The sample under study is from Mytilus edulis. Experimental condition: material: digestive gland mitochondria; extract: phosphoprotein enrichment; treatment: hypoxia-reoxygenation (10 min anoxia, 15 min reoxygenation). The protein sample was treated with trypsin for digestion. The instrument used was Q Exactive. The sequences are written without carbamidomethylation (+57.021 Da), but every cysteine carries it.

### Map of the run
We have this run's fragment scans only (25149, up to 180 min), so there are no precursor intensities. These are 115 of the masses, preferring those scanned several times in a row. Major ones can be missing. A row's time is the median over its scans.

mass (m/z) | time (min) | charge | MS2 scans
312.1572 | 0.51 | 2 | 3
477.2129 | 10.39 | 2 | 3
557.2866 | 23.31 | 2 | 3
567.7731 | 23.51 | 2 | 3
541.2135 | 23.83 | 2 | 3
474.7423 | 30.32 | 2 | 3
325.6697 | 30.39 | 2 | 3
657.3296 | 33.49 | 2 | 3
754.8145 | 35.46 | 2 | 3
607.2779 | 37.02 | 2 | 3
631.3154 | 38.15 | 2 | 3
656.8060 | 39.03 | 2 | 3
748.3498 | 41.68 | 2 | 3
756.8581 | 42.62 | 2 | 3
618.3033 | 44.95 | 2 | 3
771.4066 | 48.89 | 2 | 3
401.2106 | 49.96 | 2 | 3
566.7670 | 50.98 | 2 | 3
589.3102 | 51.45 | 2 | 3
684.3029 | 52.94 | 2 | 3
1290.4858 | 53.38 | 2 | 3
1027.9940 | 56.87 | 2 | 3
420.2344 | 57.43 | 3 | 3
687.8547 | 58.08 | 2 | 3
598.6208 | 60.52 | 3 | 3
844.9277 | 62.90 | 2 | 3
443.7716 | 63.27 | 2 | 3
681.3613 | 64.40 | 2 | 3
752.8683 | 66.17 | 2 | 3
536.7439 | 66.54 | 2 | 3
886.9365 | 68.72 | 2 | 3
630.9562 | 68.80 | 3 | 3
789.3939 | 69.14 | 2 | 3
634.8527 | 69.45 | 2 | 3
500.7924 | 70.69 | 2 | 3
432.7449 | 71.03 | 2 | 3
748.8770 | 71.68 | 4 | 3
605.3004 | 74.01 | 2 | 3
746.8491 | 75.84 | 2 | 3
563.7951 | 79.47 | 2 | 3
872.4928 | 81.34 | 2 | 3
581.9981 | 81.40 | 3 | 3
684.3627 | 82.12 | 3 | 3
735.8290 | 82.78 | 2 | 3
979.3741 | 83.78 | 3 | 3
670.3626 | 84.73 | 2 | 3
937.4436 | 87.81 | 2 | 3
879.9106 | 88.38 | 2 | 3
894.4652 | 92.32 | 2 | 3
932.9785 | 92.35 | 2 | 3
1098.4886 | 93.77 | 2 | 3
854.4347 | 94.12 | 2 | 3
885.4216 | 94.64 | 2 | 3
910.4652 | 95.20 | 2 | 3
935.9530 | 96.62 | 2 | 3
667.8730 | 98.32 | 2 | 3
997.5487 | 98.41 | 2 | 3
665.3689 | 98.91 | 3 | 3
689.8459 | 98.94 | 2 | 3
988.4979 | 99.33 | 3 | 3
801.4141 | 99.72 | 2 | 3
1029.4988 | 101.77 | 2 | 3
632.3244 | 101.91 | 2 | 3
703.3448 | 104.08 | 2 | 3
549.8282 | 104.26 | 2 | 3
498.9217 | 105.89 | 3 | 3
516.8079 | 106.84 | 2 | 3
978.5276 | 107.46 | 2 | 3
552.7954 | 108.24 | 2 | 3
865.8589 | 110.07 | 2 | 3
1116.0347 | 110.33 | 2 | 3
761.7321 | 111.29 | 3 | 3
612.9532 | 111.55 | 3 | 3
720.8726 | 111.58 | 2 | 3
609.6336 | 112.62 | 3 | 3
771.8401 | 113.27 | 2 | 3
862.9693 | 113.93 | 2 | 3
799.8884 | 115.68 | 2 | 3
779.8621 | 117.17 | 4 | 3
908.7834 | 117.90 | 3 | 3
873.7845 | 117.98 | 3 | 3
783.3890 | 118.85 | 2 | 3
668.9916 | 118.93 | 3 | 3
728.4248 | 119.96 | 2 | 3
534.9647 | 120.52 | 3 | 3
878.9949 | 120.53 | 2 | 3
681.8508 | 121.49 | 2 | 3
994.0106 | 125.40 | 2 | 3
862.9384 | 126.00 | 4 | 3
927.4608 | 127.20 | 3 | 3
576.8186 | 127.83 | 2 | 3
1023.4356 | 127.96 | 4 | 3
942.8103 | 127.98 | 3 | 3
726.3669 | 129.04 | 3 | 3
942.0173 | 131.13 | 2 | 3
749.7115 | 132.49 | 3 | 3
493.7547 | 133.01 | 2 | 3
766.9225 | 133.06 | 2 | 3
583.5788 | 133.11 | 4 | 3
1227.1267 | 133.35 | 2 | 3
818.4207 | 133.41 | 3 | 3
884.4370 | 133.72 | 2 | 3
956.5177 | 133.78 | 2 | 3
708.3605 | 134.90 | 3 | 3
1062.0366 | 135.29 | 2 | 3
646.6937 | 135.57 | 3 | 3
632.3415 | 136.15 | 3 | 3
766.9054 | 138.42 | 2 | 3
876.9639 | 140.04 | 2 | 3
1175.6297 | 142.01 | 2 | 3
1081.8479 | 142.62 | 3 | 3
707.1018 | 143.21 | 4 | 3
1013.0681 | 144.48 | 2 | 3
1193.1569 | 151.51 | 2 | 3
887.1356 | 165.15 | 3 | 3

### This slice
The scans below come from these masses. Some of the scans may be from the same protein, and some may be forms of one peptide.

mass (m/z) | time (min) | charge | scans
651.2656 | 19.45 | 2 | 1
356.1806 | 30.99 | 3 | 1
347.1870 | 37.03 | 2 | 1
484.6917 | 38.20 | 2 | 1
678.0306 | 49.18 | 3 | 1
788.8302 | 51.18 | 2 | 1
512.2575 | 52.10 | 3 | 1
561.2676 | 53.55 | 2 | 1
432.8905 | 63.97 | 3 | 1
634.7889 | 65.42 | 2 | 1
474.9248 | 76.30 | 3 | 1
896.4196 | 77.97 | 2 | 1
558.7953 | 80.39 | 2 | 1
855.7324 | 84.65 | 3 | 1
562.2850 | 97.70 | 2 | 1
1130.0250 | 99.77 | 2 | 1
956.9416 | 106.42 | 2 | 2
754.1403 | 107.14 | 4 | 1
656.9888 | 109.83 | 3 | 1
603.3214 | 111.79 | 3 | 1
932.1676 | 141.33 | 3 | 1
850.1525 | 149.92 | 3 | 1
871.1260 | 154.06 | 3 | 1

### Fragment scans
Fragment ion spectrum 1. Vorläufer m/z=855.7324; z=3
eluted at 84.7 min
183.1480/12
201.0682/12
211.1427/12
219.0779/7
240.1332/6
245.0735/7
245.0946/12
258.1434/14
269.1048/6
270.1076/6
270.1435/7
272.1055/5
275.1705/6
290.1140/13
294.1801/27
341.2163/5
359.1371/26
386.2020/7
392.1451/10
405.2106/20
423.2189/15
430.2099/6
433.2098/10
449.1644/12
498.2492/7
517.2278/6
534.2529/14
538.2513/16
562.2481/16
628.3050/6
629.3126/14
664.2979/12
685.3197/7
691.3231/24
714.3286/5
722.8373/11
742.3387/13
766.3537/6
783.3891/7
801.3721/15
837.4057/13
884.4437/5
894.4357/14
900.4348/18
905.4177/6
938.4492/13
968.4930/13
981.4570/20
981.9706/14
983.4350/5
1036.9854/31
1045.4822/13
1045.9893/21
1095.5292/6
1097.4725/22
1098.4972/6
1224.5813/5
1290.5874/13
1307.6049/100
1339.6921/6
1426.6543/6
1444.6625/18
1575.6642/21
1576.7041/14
Likeliest peptide: SAMSVQSSLVMHPINEYGTEEQK
Estimated confidence: probable
Ion assignments:
* 1307.6049 = y11
* 1036.9854 = y18-NH3 2+
* 359.1371 = b4-H2O
* 691.3231 = y6
* 1097.4725 = y9
* 1045.9893 = y18 2+ 13C
* 981.4570 = y17 2+
* 1444.6625 = y12
* 894.4357 = y15 2+
* 258.1434 = y2-NH3
* 1290.5874 = y11-NH3
* 290.1140 = b3
* 1045.4822 = y18 2+
* 201.0682 = internal MS-H2O
* 211.1427 = internal PI
* 183.1480 = internal PI-CO
* 722.8373 = y12 2+
* 386.2020 = y3-H2O
* 219.0779 = internal MS
* 1426.6543 = y12-H2O
* 275.1705 = y2
* 269.1048 = internal MH
* 272.1055 = b3-H2O
* 714.3286 = y12-NH3 2+
* 983.4350 = y8

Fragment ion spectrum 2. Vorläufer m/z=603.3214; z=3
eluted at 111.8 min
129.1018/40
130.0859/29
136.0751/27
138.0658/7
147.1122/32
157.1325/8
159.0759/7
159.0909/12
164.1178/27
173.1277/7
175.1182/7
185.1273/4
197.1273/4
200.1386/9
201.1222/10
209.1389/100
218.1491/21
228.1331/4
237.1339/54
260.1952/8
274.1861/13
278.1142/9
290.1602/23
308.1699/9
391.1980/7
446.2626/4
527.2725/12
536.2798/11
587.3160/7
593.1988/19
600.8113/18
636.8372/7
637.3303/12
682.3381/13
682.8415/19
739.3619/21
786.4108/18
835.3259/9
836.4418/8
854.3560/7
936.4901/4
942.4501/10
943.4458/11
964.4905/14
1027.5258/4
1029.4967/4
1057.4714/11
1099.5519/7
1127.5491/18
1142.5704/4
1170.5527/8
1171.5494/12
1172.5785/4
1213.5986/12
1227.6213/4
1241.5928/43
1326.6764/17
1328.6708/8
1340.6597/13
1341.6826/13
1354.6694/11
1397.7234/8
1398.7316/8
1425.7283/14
Likeliest peptide: HVALDVDRFFYNLAK
Estimated confidence: confident
Ion assignments:
* 209.1389 = a2
* 237.1339 = b2
* 129.1018 = y1-H2O
* 147.1122 = y1
* 130.0859 = y1-NH3
* 136.0751 = immonium Y
* 290.1602 = b3-H2O
* 218.1491 = y2
* 739.3619 = b12 2+
* 682.8415 = b11 2+ 13C
* 786.4108 = y13 2+
* 600.8113 = b10 2+
* 682.3381 = b11 2+
* 527.2725 = b9 2+
* 536.2798 = b5
* 201.1222 = y2-NH3
* 200.1386 = y2-H2O
* 308.1699 = b3
* 278.1142 = internal YN
* 157.1325 = internal AL-CO
* 636.8372 = y10 2+
* 391.1980 = internal YNL
* 228.1331 = internal NL
* 185.1273 = internal AL

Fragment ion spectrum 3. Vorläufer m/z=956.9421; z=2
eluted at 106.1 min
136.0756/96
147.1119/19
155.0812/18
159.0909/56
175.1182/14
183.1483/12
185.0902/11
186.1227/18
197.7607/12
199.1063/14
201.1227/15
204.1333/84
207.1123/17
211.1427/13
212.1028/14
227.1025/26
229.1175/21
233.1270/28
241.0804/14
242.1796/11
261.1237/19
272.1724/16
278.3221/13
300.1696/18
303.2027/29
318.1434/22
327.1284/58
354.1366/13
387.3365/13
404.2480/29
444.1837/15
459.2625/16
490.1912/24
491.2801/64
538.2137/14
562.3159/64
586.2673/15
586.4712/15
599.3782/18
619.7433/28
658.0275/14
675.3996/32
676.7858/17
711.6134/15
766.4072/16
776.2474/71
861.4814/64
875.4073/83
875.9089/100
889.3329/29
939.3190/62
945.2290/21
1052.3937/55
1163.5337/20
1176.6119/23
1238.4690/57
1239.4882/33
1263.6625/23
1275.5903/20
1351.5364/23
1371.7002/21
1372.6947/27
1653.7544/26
Likeliest peptide: YPGGDCSSDIWLASTVGK
Estimated confidence: confident
Ion assignments:
* 875.9089 = y17 2+ 13C
* 136.0756 = immonium Y
* 204.1333 = y2
* 875.4073 = y17 2+
* 562.3159 = y6
* 861.4814 = y8
* 491.2801 = y5
* 939.3190 = b9
* 327.1284 = internal PGGD
* 1238.4690 = b11
* 159.0909 = immonium W
* 1052.3937 = b10
* 675.3996 = y7
* 303.2027 = y3
* 404.2480 = y4
* 233.1270 = a2
* 490.1912 = b5
* 1263.6625 = y12
* 1176.6119 = y11
* 318.1434 = b3
* 229.1175 = internal DI
* 147.1119 = y1
* 261.1237 = b2
* 186.1227 = y2-H2O
* 300.1696 = internal IW
* 155.0812 = internal PG
* 272.1724 = internal IW-CO
* 201.1227 = internal TV
* 212.1028 = internal PGG

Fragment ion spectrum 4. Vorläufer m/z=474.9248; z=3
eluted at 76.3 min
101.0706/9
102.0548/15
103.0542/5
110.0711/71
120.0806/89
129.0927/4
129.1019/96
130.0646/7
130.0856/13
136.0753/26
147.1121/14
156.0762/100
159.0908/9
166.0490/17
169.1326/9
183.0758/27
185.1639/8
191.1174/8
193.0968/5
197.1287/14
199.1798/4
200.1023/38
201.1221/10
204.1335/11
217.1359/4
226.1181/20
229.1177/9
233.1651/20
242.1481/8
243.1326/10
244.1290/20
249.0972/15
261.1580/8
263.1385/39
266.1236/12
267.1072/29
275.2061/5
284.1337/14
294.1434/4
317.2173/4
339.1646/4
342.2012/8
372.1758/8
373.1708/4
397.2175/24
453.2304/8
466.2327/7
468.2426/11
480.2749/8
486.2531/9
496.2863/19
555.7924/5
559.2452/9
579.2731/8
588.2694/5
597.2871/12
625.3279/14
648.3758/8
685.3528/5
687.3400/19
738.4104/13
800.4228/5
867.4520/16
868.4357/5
Likeliest peptide: AQIDKELEVLQH
Estimated confidence: confident
Ion assignments:
* 156.0762 = y1
* 110.0711 = immonium H
* 200.1023 = b2
* 267.1072 = y2-NH3
* 183.0758 = b2-NH3
* 397.2175 = y3
* 496.2863 = y4
* 867.4520 = y7
* 102.0548 = immonium E
* 284.1337 = y2
* 625.3279 = y5
* 738.4104 = y6
* 266.1236 = y2-H2O
* 101.0706 = immonium Q
* 486.2531 = internal IDKE
* 342.2012 = internal LEV
* 372.1758 = internal ELE
* 685.3528 = b6
* 555.7924 = y9 2+
* 373.1708 = internal DKE

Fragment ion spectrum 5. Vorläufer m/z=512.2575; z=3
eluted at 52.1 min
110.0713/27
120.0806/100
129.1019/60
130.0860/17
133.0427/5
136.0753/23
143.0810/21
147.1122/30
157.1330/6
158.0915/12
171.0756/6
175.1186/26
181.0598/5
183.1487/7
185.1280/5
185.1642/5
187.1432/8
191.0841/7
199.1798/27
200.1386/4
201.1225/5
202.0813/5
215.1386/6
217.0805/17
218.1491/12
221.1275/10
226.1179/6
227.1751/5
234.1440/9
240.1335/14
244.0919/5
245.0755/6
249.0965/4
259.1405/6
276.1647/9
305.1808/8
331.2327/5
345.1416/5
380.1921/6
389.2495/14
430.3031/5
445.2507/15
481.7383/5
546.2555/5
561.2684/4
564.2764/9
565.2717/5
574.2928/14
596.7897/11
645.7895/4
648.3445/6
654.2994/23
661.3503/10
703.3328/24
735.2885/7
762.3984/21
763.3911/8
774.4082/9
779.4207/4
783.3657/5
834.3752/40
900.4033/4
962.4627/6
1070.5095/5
Likeliest peptide: LITDEKMEEGNVR selected as M+1
Estimated confidence: confident
Ion assignments:
* 834.3752 = y7
* 199.1798 = a2
* 175.1186 = y1
* 703.3328 = y6
* 654.2994 = y11 2+
* 445.2507 = y4
* 574.2928 = y5
* 158.0915 = y1-NH3
* 962.4627 = y8
* 227.1751 = b2
* 546.2555 = y9 2+
* 481.7383 = y8 2+
* 645.7895 = y11-NH3 2+

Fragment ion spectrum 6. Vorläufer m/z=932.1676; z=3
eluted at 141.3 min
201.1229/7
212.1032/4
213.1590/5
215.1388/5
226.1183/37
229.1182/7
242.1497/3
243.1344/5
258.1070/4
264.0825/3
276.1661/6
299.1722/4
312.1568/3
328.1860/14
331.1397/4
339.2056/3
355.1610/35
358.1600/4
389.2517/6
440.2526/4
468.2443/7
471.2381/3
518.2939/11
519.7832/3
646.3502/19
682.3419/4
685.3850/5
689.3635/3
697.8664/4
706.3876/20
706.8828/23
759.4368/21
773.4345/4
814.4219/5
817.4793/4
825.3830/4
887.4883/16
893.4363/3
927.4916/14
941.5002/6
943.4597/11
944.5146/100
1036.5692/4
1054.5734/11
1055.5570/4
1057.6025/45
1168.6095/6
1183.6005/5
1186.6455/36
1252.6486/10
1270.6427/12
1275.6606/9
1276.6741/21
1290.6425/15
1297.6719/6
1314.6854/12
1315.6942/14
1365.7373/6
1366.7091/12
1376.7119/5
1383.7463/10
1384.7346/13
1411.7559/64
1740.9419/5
Likeliest peptide: VLDLEENKLESLPQEIGQLQELTR
Estimated confidence: confident
Ion assignments:
* 944.5146 = y8
* 1411.7559 = y12
* 1057.6025 = y9
* 226.1183 = internal PQ
* 1186.6455 = y10
* 355.1610 = internal PQE
* 706.8828 = y12 2+ 13C
* 759.4368 = y6
* 706.3876 = y12 2+
* 646.3502 = y5
* 887.4883 = y7
* 927.4916 = y16 2+
* 1315.6942 = y11 13C
* 328.1860 = b3
* 1314.6854 = y11
* 1270.6427 = b11
* 1366.7091 = b12-NH3
* 518.2939 = y4
* 1054.5734 = b9
* 1252.6486 = b11-H2O
* 1383.7463 = b12
* 468.2443 = internal LPQE
* 229.1182 = internal LD
* 201.1229 = internal SL
* 1297.6719 = y11-NH3
* 389.2517 = y3
* 1168.6095 = y10-H2O
* 941.5002 = b8
* 276.1661 = y2
* 1365.7373 = b12-H2O
* 1740.9419 = y15
* 243.1344 = internal LE
* 213.1590 = b2
* 1183.6005 = b10
* 215.1388 = internal LT
* 1036.5692 = b9-H2O
* 697.8664 = y12-NH3 2+
* 258.1070 = internal QE
* 299.1722 = internal IGQ
* 358.1600 = internal DLE
* 242.1497 = internal QL

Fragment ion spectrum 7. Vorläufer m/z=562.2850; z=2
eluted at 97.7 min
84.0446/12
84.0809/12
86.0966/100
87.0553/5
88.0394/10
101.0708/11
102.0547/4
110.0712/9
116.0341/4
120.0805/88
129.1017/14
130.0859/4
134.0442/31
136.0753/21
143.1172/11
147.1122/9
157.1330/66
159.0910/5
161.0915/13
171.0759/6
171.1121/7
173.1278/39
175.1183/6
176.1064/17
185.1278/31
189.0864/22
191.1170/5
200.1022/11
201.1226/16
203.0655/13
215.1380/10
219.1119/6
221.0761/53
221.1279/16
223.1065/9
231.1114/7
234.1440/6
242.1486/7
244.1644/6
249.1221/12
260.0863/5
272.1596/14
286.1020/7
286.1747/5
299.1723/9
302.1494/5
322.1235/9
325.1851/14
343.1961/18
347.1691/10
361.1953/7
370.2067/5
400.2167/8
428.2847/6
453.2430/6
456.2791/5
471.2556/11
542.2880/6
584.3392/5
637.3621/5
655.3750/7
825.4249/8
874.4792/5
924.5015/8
Likeliest peptide: AITGIQAFTSD
Estimated confidence: confident
Ion assignments:
* 86.0966 = immonium L/I
* 120.0805 = immonium F
* 157.1330 = a2
* 221.0761 = y2
* 134.0442 = y1
* 185.1278 = b2
* 189.0864 = internal TS
* 343.1961 = b4
* 221.1279 = internal FT-CO
* 325.1851 = b4-H2O
* 272.1596 = internal ITG
* 203.0655 = y2-H2O
* 161.0915 = internal TS-CO
* 249.1221 = internal FT
* 84.0446 = immonium Q-NH3
* 200.1022 = internal QA
* 143.1172 = internal GI-CO
* 101.0708 = immonium Q
* 215.1380 = internal IT
* 347.1691 = internal QAF
* 88.0394 = immonium D
* 299.1723 = internal GIQ
* 322.1235 = y3
* 400.2167 = internal TGIQ
* 231.1114 = internal FT-H2O
* 655.3750 = b7
* 171.1121 = internal GI
* 242.1486 = internal IQ
* 219.1119 = internal AF
* 171.0759 = internal TS-H2O
* 428.2847 = a5
* 191.1170 = internal AF-CO
* 370.2067 = internal GIQA
* 637.3621 = b7-H2O
* 584.3392 = b6
* 286.1747 = b3
* 456.2791 = b5
* 116.0341 = y1-H2O

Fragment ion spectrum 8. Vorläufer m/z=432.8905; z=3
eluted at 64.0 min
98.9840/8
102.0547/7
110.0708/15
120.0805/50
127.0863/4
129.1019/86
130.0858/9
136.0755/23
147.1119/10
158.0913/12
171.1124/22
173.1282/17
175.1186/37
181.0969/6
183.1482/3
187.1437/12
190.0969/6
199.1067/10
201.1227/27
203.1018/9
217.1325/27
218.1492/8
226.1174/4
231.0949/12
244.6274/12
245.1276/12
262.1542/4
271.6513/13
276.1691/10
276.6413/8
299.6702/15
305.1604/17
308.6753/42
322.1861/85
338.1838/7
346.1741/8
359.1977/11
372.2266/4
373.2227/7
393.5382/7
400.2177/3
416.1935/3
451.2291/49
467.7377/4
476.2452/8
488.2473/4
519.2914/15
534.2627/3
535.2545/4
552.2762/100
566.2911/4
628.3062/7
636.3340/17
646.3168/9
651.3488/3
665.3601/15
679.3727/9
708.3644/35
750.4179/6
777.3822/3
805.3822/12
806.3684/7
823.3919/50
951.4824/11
Likeliest peptide: TPFKN[+0.9840]GVTEFR
Estimated confidence: confident
Ion assignments:
* 552.2762 = y4
* 322.1861 = y2
* 823.3919 = y7
* 120.0805 = immonium F
* 451.2291 = y3
* 175.1186 = y1
* 708.3644 = y6
* 217.1325 = internal PF-CO
* 201.1227 = internal VT
* 171.1124 = a2
* 173.1282 = internal VT-CO
* 305.1604 = y2-NH3
* 158.0913 = y1-NH3
* 805.3822 = y7-H2O
* 245.1276 = internal PF
* 231.0949 = internal TE
* 951.4824 = y8
* 276.1691 = internal FK
* 199.1067 = b2
* 203.1018 = internal TE-CO
* 646.3168 = b6
* 276.6413 = y4 2+
* 346.1741 = b3
* 476.2452 = y8 2+
* 628.3062 = b6-H2O
* 102.0547 = immonium E
* 806.3684 = y7-NH3
* 373.2227 = internal PFK
* 181.0969 = b2-H2O
* 226.1174 = y3 2+
* 535.2545 = y4-NH3
* 488.2473 = internal PFKN[+0.9840]
* 467.7377 = y8-NH3 2+
* 400.2177 = internal KN[+0.9840]GV
* 534.2627 = y4-H2O
* 651.3488 = y5

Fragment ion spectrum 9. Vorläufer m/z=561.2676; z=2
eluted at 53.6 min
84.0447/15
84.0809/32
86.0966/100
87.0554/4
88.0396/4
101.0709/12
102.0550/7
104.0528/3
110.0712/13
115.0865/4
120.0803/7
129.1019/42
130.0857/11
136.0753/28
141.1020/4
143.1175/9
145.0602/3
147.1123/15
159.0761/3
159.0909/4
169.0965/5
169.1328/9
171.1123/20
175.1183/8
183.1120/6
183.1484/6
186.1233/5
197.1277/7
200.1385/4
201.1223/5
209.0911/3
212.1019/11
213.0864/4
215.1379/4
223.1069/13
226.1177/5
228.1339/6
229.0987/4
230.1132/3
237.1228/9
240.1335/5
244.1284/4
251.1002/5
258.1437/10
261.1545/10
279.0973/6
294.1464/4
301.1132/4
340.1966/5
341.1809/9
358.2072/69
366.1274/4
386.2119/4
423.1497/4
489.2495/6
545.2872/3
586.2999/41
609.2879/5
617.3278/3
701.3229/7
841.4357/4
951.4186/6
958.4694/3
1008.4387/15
Likeliest peptide: LGSYDPMPNK
Estimated confidence: confident
Ion assignments:
* 86.0966 = immonium L/I
* 358.2072 = y3
* 129.1019 = y1-H2O
* 586.2999 = y5
* 84.0809 = immonium K-NH3
* 136.0753 = immonium Y
* 171.1123 = b2
* 147.1123 = y1
* 1008.4387 = y9
* 223.1069 = internal SY-CO
* 130.0857 = y1-NH3
* 212.1019 = internal PN
* 258.1437 = b3
* 261.1545 = y2
* 341.1809 = y3-NH3
* 143.1175 = a2
* 701.3229 = y6
* 951.4186 = y8
* 489.2495 = y4
* 279.0973 = internal YD
* 251.1002 = internal SY
* 340.1966 = y3-H2O
* 240.1335 = b3-H2O
* 88.0396 = immonium D
* 244.1284 = y2-NH3
* 423.1497 = internal GSYD
* 213.0864 = internal DP
* 87.0554 = immonium N
* 366.1274 = internal SYD
* 229.0987 = internal PM
* 145.0602 = internal GS
* 104.0528 = immonium M

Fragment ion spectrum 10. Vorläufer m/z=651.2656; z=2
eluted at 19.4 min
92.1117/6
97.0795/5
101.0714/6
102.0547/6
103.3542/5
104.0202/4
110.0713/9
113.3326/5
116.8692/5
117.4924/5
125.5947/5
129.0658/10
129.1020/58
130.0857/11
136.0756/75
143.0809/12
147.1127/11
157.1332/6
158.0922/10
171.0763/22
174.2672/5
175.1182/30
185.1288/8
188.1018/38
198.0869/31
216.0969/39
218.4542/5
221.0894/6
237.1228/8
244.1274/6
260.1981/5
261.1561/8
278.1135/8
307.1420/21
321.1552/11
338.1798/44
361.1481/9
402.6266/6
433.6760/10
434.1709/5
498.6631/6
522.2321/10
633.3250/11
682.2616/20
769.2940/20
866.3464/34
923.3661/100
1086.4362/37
Likeliest peptide: NTYGPSCSQCK
Estimated confidence: confident
Ion assignments:
* 923.3661 = y8
* 136.0756 = immonium Y
* 129.1020 = y1-H2O
* 216.0969 = b2
* 188.1018 = a2
* 1086.4362 = y9
* 866.3464 = y7
* 198.0869 = b2-H2O
* 307.1420 = y2
* 682.2616 = y5
* 769.2940 = y6
* 130.0857 = y1-NH3
* 147.1127 = y1
* 522.2321 = y4
* 433.6760 = y7 2+
* 361.1481 = b3-H2O
* 101.0714 = immonium Q
* 221.0894 = internal YG

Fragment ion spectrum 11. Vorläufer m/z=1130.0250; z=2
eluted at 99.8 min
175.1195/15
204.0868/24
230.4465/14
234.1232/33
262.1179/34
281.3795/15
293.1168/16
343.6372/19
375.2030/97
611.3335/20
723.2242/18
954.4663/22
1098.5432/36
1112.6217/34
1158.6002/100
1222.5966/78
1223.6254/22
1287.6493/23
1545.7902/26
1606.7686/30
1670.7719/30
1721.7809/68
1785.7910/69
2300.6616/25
Likeliest peptide: NFLVDFGDEPNGPVM[+15.9949]AHEVR
Estimated confidence: probable
Ion assignments:
* 1158.6002 = y11-CH4SO
* 375.2030 = b3
* 1222.5966 = y11
* 1785.7910 = y16
* 1721.7809 = y16-CH4SO
* 262.1179 = b2
* 234.1232 = a2
* 1670.7719 = y15
* 1606.7686 = y15-CH4SO
* 1287.6493 = y12-CH4SO
* 954.4663 = y8
* 611.3335 = y5
* 175.1195 = y1

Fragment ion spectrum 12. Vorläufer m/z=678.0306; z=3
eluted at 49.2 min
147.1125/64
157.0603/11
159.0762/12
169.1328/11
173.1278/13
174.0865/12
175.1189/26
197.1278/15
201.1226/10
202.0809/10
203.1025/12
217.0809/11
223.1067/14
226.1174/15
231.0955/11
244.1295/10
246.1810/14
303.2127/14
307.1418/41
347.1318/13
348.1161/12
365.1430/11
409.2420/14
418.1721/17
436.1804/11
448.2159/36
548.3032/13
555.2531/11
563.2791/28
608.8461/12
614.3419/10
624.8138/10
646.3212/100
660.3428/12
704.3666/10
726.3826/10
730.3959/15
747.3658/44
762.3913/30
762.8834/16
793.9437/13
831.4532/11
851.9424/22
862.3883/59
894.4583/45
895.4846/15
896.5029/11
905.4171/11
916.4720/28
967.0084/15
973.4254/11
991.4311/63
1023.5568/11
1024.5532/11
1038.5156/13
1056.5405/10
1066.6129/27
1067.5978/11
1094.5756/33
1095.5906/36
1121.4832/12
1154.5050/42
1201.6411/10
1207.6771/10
Likeliest peptide: VTEDKELTRQPEPVYVK selected as M+1
Estimated confidence: confident
Ion assignments:
* 147.1125 = y1
* 762.3913 = b13 2+
* 916.4720 = b8
* 409.2420 = y3
* 246.1810 = y2
* 173.1278 = a2
* 793.9437 = y13 2+
* 608.8461 = y10 2+
* 831.4532 = y7
* 201.1226 = b2

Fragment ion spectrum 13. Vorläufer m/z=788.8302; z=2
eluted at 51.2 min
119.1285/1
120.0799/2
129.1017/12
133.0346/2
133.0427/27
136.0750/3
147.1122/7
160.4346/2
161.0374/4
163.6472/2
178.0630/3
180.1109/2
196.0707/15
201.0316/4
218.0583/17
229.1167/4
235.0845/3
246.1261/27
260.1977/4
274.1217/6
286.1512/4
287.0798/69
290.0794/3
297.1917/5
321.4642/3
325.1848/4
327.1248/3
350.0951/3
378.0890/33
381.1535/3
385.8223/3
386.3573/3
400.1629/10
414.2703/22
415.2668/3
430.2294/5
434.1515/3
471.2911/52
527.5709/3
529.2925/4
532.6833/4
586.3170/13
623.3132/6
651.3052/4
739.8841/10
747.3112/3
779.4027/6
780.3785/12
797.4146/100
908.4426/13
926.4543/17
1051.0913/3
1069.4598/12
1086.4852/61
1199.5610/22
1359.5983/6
Likeliest peptide: GCCICEPNDGPGIK
Estimated confidence: confident
Ion assignments:
* 797.4146 = y8
* 1086.4852 = y10
* 471.2911 = y5
* 378.0890 = b3
* 246.1261 = internal CI-CO
* 133.0427 = immonium C(cam)
* 1199.5610 = y11
* 414.2703 = y4
* 926.4543 = y9
* 218.0583 = b2
* 586.3170 = y6
* 908.4426 = y9-H2O
* 780.3785 = y8-NH3
* 1069.4598 = y10-NH3
* 129.1017 = y1-H2O
* 147.1122 = y1
* 779.4027 = y8-H2O
* 274.1217 = internal CI
* 1359.5983 = y12
* 260.1977 = y2
* 325.1848 = internal GPGI
* 290.0794 = internal CE
* 350.0951 = a3
* 434.1515 = internal CCI

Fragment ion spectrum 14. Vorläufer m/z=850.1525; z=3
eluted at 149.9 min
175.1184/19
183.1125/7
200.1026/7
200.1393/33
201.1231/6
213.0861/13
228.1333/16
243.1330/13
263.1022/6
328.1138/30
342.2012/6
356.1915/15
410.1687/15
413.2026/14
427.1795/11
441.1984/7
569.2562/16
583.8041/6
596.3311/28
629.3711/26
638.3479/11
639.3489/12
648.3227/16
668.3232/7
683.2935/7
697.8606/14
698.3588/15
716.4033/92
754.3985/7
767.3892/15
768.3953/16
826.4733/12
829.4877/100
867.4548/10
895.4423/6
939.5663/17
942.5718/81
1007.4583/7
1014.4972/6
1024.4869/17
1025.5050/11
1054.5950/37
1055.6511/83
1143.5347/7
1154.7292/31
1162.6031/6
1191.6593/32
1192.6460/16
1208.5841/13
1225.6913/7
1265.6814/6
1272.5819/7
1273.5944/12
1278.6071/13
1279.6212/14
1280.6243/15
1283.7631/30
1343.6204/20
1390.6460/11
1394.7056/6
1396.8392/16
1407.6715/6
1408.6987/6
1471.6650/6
Likeliest peptide: VPDDIQNLEKLEVLILSNNLLR
Estimated confidence: confident
Ion assignments:
* 829.4877 = y7
* 716.4033 = y6
* 1055.6511 = y9
* 942.5718 = y8
* 200.1393 = internal NL-CO
* 1154.7292 = y10
* 1283.7631 = y11
* 328.1138 = internal PDD
* 629.3711 = y5
* 175.1184 = y1
* 1024.4869 = b9
* 228.1333 = internal NL
* 1396.8392 = y12
* 569.2562 = internal PDDIQ
* 698.3588 = b12 2+ 13C
* 356.1915 = internal IQN
* 697.8606 = b12 2+
* 213.0861 = internal PD
* 243.1330 = internal LE
* 427.1795 = b4
* 867.4548 = a8
* 441.1984 = internal PDDI
* 183.1125 = internal LS-H2O
* 1007.4583 = b9-NH3
* 683.2935 = internal PDDIQN
* 668.3232 = b6
* 201.1231 = internal LS
* 342.2012 = internal LEV
* 1265.6814 = b11
* 1394.7056 = b12
* 895.4423 = b8

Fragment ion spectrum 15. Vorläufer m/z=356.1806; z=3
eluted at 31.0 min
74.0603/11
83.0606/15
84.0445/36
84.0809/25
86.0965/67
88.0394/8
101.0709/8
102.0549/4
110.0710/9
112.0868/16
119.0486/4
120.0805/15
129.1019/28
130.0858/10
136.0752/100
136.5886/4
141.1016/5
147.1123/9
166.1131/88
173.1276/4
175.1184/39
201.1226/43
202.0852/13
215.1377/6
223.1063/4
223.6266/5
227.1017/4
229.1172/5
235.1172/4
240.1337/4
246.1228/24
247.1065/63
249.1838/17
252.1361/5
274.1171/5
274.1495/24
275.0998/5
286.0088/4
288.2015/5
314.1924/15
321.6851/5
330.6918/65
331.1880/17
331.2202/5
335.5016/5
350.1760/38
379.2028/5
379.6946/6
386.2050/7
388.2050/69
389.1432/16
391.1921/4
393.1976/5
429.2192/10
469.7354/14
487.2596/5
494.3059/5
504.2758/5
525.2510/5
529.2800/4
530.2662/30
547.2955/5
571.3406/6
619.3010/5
Likeliest peptide: QYDITDRR
Estimated confidence: confident
Ion assignments:
* 136.0752 = immonium Y
* 166.1131 = y2 2+
* 388.2050 = y6 2+
* 86.0965 = immonium L/I
* 330.6918 = y5 2+
* 201.1226 = internal DI-CO
* 175.1184 = y1
* 350.1760 = parent-H2O 3+
* 84.0445 = immonium Q-NH3
* 530.2662 = y4-NH3
* 274.1495 = y4 2+
* 112.0868 = immonium R-NH3
* 389.1432 = b3-H2O
* 314.1924 = y2-NH3
* 469.7354 = y7 2+
* 74.0603 = immonium T
* 429.2192 = y3-NH3
* 101.0709 = a1
* 88.0394 = immonium D
* 379.6946 = y6-NH3 2+
* 215.1377 = internal IT
* 331.2202 = y2
* 275.0998 = b2-NH3
* 229.1172 = internal DI
* 274.1171 = b2-H2O
* 321.6851 = y5-H2O 2+
* 547.2955 = y4
* 379.2028 = y6-H2O 2+
* 223.6266 = y3 2+
* 529.2800 = y4-H2O

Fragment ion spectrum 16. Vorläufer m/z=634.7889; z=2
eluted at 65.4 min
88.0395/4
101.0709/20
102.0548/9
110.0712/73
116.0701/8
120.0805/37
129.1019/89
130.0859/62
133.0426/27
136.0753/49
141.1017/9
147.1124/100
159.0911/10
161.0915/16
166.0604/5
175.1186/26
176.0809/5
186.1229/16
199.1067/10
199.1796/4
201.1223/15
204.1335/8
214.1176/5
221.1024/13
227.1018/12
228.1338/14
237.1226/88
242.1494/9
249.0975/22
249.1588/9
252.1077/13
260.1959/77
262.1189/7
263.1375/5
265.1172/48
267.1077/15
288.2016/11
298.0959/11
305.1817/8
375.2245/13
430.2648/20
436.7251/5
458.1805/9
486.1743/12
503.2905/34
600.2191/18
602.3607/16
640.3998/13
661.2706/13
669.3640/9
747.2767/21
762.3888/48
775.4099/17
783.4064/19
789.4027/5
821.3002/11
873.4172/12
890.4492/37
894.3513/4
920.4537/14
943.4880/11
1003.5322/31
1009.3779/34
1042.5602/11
Likeliest peptide: TSCHNFFDIK
Estimated confidence: confident
Ion assignments:
* 147.1124 = y1
* 129.1019 = y1-H2O
* 260.1959 = y2
* 110.0712 = immonium H
* 130.0859 = y1-NH3
* 120.0805 = immonium F
* 1009.3779 = b8
* 133.0426 = immonium C(cam)
* 747.2767 = b6
* 783.4064 = y6
* 600.2191 = b5
* 161.0915 = a2
* 920.4537 = y7
* 375.2245 = y3
* 486.1743 = b4
* 458.1805 = a4
* 669.3640 = y5
* 894.3513 = b7
* 88.0395 = immonium D

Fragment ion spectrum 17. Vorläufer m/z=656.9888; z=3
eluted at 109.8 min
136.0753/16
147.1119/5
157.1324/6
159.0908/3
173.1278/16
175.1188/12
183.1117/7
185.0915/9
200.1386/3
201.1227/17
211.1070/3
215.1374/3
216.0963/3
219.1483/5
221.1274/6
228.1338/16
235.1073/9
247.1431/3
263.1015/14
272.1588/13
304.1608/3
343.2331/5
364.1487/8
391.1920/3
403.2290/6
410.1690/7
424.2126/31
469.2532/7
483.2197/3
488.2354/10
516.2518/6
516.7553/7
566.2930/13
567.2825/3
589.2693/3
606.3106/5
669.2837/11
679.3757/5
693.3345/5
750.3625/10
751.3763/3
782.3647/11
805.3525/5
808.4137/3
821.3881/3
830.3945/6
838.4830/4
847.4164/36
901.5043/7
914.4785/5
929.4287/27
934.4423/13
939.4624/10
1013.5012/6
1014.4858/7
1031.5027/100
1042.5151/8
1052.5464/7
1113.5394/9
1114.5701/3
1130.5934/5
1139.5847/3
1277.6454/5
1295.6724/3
Likeliest peptide: INTTFDFVPSPGSHFFR
Estimated confidence: confident
Ion assignments:
* 1031.5027 = y9
* 847.4164 = y7
* 424.2126 = y7 2+
* 228.1338 = b2
* 263.1015 = internal FD
* 934.4423 = y8
* 175.1188 = y1
* 750.3625 = y6
* 1113.5394 = y10-NH3
* 235.1073 = internal FD-CO
* 185.0915 = internal PS
* 364.1487 = internal TFD
* 1014.4858 = y9-NH3
* 410.1690 = internal FDF
* 469.2532 = y3
* 1013.5012 = y9-H2O
* 830.3945 = y7-NH3
* 516.2518 = y9 2+
* 693.3345 = y5
* 219.1483 = internal FV-CO
* 1277.6454 = y11
* 606.3106 = y4
* 216.0963 = internal NT
* 211.1070 = b2-NH3
* 200.1386 = a2
* 247.1431 = internal FV
* 821.3881 = b7-H2O

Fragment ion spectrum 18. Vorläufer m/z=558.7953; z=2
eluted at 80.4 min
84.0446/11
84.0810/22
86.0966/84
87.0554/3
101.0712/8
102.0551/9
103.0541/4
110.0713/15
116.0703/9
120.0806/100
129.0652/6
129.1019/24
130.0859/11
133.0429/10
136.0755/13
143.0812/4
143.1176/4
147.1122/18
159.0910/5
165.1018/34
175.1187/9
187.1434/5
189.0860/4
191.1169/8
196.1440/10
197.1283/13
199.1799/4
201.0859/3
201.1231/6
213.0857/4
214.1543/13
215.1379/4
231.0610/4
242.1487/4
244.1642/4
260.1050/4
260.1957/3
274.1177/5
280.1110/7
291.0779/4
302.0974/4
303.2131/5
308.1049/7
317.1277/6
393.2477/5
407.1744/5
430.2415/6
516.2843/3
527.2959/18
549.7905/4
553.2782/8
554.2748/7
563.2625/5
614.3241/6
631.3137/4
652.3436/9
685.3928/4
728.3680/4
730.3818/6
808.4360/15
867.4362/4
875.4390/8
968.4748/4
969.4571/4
Likeliest peptide: QIFNSPPWK
Estimated confidence: confident
Ion assignments:
* 120.0806 = immonium F
* 86.0966 = immonium L/I
* 129.1019 = y1-H2O
* 84.0810 = immonium K-NH3
* 147.1122 = y1
* 527.2959 = y4
* 214.1543 = a2
* 84.0446 = immonium Q-NH3
* 130.0859 = y1-NH3
* 875.4390 = y7
* 101.0712 = a1
* 614.3241 = y5
* 430.2415 = y3
* 159.0910 = immonium W
* 549.7905 = parent-H2O 2+
* 242.1487 = b2
* 728.3680 = y6
* 87.0554 = immonium N

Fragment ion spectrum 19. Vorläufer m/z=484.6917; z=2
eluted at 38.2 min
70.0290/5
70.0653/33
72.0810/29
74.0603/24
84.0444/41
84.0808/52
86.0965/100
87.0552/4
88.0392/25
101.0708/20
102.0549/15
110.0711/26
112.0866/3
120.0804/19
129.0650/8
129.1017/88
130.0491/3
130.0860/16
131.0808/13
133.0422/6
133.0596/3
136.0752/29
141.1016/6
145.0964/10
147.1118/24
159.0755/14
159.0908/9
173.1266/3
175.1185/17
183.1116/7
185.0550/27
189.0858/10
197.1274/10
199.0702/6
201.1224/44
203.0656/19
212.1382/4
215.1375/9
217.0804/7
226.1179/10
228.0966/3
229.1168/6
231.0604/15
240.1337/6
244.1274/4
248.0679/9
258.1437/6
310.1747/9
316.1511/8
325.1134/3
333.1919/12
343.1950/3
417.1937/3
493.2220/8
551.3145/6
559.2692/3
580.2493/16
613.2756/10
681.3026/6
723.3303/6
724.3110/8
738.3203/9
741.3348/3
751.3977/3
Likeliest peptide: DDGTSCWK
Estimated confidence: confident
Ion assignments:
* 129.1017 = y1-H2O
* 84.0808 = immonium K-NH3
* 88.0392 = a1
* 147.1118 = y1
* 74.0603 = immonium T
* 203.0656 = a2
* 130.0860 = y1-NH3
* 580.2493 = y4
* 231.0604 = b2
* 333.1919 = y2
* 159.0908 = immonium W
* 738.3203 = y6
* 493.2220 = y3
* 681.3026 = y5
* 133.0422 = immonium C(cam)

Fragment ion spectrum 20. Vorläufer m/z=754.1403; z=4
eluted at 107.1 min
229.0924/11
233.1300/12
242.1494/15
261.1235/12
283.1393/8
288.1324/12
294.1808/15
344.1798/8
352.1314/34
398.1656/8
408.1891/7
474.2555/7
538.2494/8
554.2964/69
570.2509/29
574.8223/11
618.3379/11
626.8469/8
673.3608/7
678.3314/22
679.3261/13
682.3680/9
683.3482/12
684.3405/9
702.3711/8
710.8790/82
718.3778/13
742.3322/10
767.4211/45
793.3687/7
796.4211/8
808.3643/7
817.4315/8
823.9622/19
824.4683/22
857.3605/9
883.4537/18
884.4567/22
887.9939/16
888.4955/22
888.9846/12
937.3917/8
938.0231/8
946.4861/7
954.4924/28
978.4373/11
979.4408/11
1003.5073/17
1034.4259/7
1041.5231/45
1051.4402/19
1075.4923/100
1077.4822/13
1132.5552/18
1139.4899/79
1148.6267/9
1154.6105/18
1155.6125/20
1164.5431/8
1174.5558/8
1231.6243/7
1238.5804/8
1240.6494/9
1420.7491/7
Likeliest peptide: KPGRPAILEADSQGILQVPGQDWSM[+15.9949]FR selected as M+1
Estimated confidence: probable
Ion assignments:
* 1075.4923 = y9-CH4SO
* 710.8790 = b14 2+
* 1139.4899 = y9
* 767.4211 = b15 2+
* 570.2509 = y9 2+
* 824.4683 = b16 2+ 13C
* 888.4955 = b17 2+ 13C
* 678.3314 = y5-CH4SO
* 823.9622 = b16 2+
* 887.9939 = b17 2+
* 683.3482 = y24 4+
* 574.8223 = b11 2+
* 979.4408 = y8-CH4SO 13C
* 978.4373 = y8-CH4SO
* 618.3379 = b12 2+
* 742.3322 = y5
* 682.3680 = b13 2+
* 857.3605 = y6
* 702.3711 = b14-NH3 2+
* 283.1393 = internal PGQ
* 398.1656 = internal PGQD
* 1174.5558 = y10-CH4SO
* 538.2494 = y9-CH4SO 2+
* 474.2555 = b14 3+
* 673.3608 = b13-H2O 2+
* 1420.7491 = b14

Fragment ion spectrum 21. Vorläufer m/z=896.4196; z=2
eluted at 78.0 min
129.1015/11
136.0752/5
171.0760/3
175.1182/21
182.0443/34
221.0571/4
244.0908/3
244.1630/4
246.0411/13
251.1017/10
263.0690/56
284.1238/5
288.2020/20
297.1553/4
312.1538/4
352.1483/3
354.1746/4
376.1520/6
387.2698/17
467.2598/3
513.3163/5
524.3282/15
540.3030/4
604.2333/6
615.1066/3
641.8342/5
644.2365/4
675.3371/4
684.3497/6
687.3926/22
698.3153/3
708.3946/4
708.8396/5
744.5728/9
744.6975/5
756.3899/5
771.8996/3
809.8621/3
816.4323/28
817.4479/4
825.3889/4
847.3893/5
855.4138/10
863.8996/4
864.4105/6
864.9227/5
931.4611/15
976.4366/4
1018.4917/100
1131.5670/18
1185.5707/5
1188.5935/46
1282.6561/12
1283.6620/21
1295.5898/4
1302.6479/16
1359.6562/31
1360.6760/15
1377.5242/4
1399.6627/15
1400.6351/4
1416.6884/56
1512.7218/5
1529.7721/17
Likeliest peptide: DM[+15.9949]LGGNGISDEYHVIR
Estimated confidence: confident
Ion assignments:
* 1018.4917 = y8
* 263.0690 = b2
* 1416.6884 = y13
* 1188.5935 = y10
* 1359.6562 = y12
* 816.4323 = y6
* 687.3926 = y5
* 175.1182 = y1
* 288.2020 = y2
* 1131.5670 = y9
* 387.2698 = y3
* 1529.7721 = y14
* 1302.6479 = y11
* 1399.6627 = y13-NH3
* 931.4611 = y7
* 524.3282 = y4
* 604.2333 = b6
* 376.1520 = b3
* 708.8396 = y13 2+
* 1512.7218 = y14-NH3
* 136.0752 = immonium Y
* 756.3899 = y14-H2O 2+
* 644.2365 = b7-NH3
* 312.1538 = b3-CH4SO

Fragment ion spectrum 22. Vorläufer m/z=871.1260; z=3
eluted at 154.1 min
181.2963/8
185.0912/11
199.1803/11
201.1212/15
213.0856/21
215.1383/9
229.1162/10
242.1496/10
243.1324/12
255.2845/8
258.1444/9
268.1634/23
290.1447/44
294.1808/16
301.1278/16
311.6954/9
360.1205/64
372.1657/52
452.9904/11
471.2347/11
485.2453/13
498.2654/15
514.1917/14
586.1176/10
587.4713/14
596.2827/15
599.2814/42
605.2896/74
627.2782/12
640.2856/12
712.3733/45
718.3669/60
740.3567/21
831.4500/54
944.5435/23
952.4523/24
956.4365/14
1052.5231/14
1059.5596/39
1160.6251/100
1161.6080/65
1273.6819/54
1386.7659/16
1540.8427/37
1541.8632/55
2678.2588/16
Likeliest peptide: VQNWALPDM[+15.9949]PGLITDILLSLDDR
Estimated confidence: probable
Ion assignments:
* 1160.6251 = y10
* 605.2896 = y5
* 360.1205 = internal PDM[+15.9949]
* 718.3669 = y6
* 1273.6819 = y11
* 831.4500 = y7
* 372.1657 = internal NWA
* 712.3733 = b6
* 290.1447 = y2
* 599.2814 = b5
* 1059.5596 = y9
* 1540.8427 = y14
* 268.1634 = internal PGL
* 944.5435 = y8
* 213.0856 = internal PD
* 301.1278 = internal NW
* 1386.7659 = y12
* 201.1212 = internal LS
* 514.1917 = internal PDM[+15.9949]PG
* 485.2453 = internal NWAL
* 627.2782 = internal PDM[+15.9949]PGL
* 185.0912 = internal PD-CO
* 229.1162 = internal DI
* 215.1383 = internal IT

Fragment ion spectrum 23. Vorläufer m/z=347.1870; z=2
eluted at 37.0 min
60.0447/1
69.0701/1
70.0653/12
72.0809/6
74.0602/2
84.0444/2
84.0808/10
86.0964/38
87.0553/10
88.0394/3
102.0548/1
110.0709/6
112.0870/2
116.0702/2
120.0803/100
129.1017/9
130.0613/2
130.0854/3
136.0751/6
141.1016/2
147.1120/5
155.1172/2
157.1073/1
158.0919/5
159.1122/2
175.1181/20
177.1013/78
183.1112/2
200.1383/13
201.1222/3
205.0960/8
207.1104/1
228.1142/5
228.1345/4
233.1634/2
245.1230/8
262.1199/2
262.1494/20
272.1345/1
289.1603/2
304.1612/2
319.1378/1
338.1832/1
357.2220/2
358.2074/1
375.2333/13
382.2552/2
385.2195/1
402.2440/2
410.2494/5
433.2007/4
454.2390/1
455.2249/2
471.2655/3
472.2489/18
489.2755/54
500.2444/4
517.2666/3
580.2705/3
Likeliest peptide: FGGGTVR
Estimated confidence: likely
Ion assignments:
* 120.0803 = immonium F
* 177.1013 = a2
* 489.2755 = y5
* 175.1181 = y1
* 472.2489 = y5-NH3
* 375.2333 = y3
* 205.0960 = b2
* 72.0809 = immonium V
* 158.0919 = y1-NH3
* 201.1222 = internal TV
* 471.2655 = y5-H2O
* 112.0870 = immonium R-NH3
* 183.1112 = internal TV-H2O
* 357.2220 = y3-H2O
* 74.0602 = immonium T
* 262.1199 = b3
* 319.1378 = b4
* 338.1832 = parent-H2O 2+
* 157.1073 = y1-H2O
* 358.2074 = y3-NH3

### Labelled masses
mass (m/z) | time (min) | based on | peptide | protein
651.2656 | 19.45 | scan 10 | NTYGPSCSQCK | protein disulfide-isomerase (A0A8S3QWD7)
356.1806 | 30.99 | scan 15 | QYDITDRR | SELENBP1 (A0A8S3R0G6)
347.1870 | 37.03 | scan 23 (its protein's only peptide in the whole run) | FGGGTVR (uncertain) | SGNH hydrolase-type esterase domain-containing protein (A0A8S3QQA4), if the peptide is right (rests on one peptide)
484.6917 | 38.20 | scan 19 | DDGTSCWK | Uncharacterized protein (A0A8S3QVJ5)
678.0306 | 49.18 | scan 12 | VTEDKELTRQPEPVYVK selected as M+1 | SELENBP1 (A0A8S3R0G6)
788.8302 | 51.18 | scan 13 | GCCICEPNDGPGIK | Uncharacterized protein (A0A8S3QVJ5)
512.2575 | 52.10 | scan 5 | LITDEKMEEGNVR selected as M+1 | ABC-type glutathione-S-conjugate transporter (A0A8S3UKN4)
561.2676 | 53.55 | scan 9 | LGSYDPMPNK | Small ribosomal subunit protein bS16m (A0A8S3TDY9)
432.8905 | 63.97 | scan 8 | TPFKN[+0.9840]GVTEFR | MICOS complex subunit (A0A8S3UHE8)
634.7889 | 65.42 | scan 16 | TSCHNFFDIK | Allantoate amidinohydrolase (A0A8S3VM00)
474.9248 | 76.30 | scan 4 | AQIDKELEVLQH | Large ribosomal subunit protein mL50 (A0A8S3PTT0)
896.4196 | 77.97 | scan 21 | DM[+15.9949]LGGNGISDEYHVIR | glutaryl-CoA dehydrogenase (ETF) (A0A8S3SK48)
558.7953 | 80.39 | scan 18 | QIFNSPPWK | a variant or close relative of Allantoate amidinohydrolase (A0A8S3VM00)
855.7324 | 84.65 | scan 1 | SAMSVQSSLVMHPINEYGTEEQK | glutaryl-CoA dehydrogenase (ETF) (A0A8S3SK48)
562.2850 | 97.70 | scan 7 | AITGIQAFTSD | glutaryl-CoA dehydrogenase (ETF) (A0A8S3SK48)
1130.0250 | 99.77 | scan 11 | NFLVDFGDEPNGPVM[+15.9949]AHEVR | SELENBP1 (A0A8S3R0G6)
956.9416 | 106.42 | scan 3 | YPGGDCSSDIWLASTVGK | SELENBP1 (A0A8S3R0G6)
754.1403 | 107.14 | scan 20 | KPGRPAILEADSQGILQVPGQDWSM[+15.9949]FR selected as M+1 | Allantoate amidinohydrolase (A0A8S3VM00)
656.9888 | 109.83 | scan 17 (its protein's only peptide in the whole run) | INTTFDFVPSPGSHFFR | BCS1 (A0A8S3U941) (rests on one peptide)
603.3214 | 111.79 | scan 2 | HVALDVDRFFYNLAK | Small ribosomal subunit protein bS16m (A0A8S3TDY9)
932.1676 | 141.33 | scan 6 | VLDLEENKLESLPQEIGQLQELTR | Leucine-rich repeat protein soc-2 homolog (A0A8S3U0Z1)
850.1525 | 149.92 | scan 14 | VPDDIQNLEKLEVLILSNNLLR | Leucine-rich repeat protein soc-2 homolog (A0A8S3U0Z1)
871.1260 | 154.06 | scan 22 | VQNWALPDM[+15.9949]PGLITDILLSLDDR | SELENBP1 (A0A8S3R0G6)

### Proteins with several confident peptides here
- Scans 1, 7 and 21: 3 peptides of glutaryl-CoA dehydrogenase (ETF) (MEDL_34585, A0A8S3SK48). These scans cover residues 137-159, 387-402 and 427-437 of its 437 residues.
- Scans 2 and 9: 2 peptides of Small ribosomal subunit protein bS16m (MEDL_42595, A0A8S3TDY9). These scans cover residues 91-100 and 105-119 of its 908 residues.
- Scans 3, 11, 12, 15 and 22: 5 peptides of SELENBP1 (MEDL_16819, A0A8S3R0G6). These scans cover residues 303-325, 339-346, 368-384 and 446-483 of its 486 residues.
- Scans 6 and 14: 2 peptides of Leucine-rich repeat protein soc-2 homolog (MEDL_48890, A0A8S3U0Z1). These scans cover residues 457-478 and 492-515 of its 622 residues.
- Scans 13 and 19: 2 peptides of Uncharacterized protein (MEDL_14503, A0A8S3QVJ5). These scans cover residues 53-60 and 234-247 of its 287 residues.
- Scans 16, 18 and 20: 3 peptides of Allantoate amidinohydrolase (MEDL_66158, A0A8S3VM00) or of its close relatives.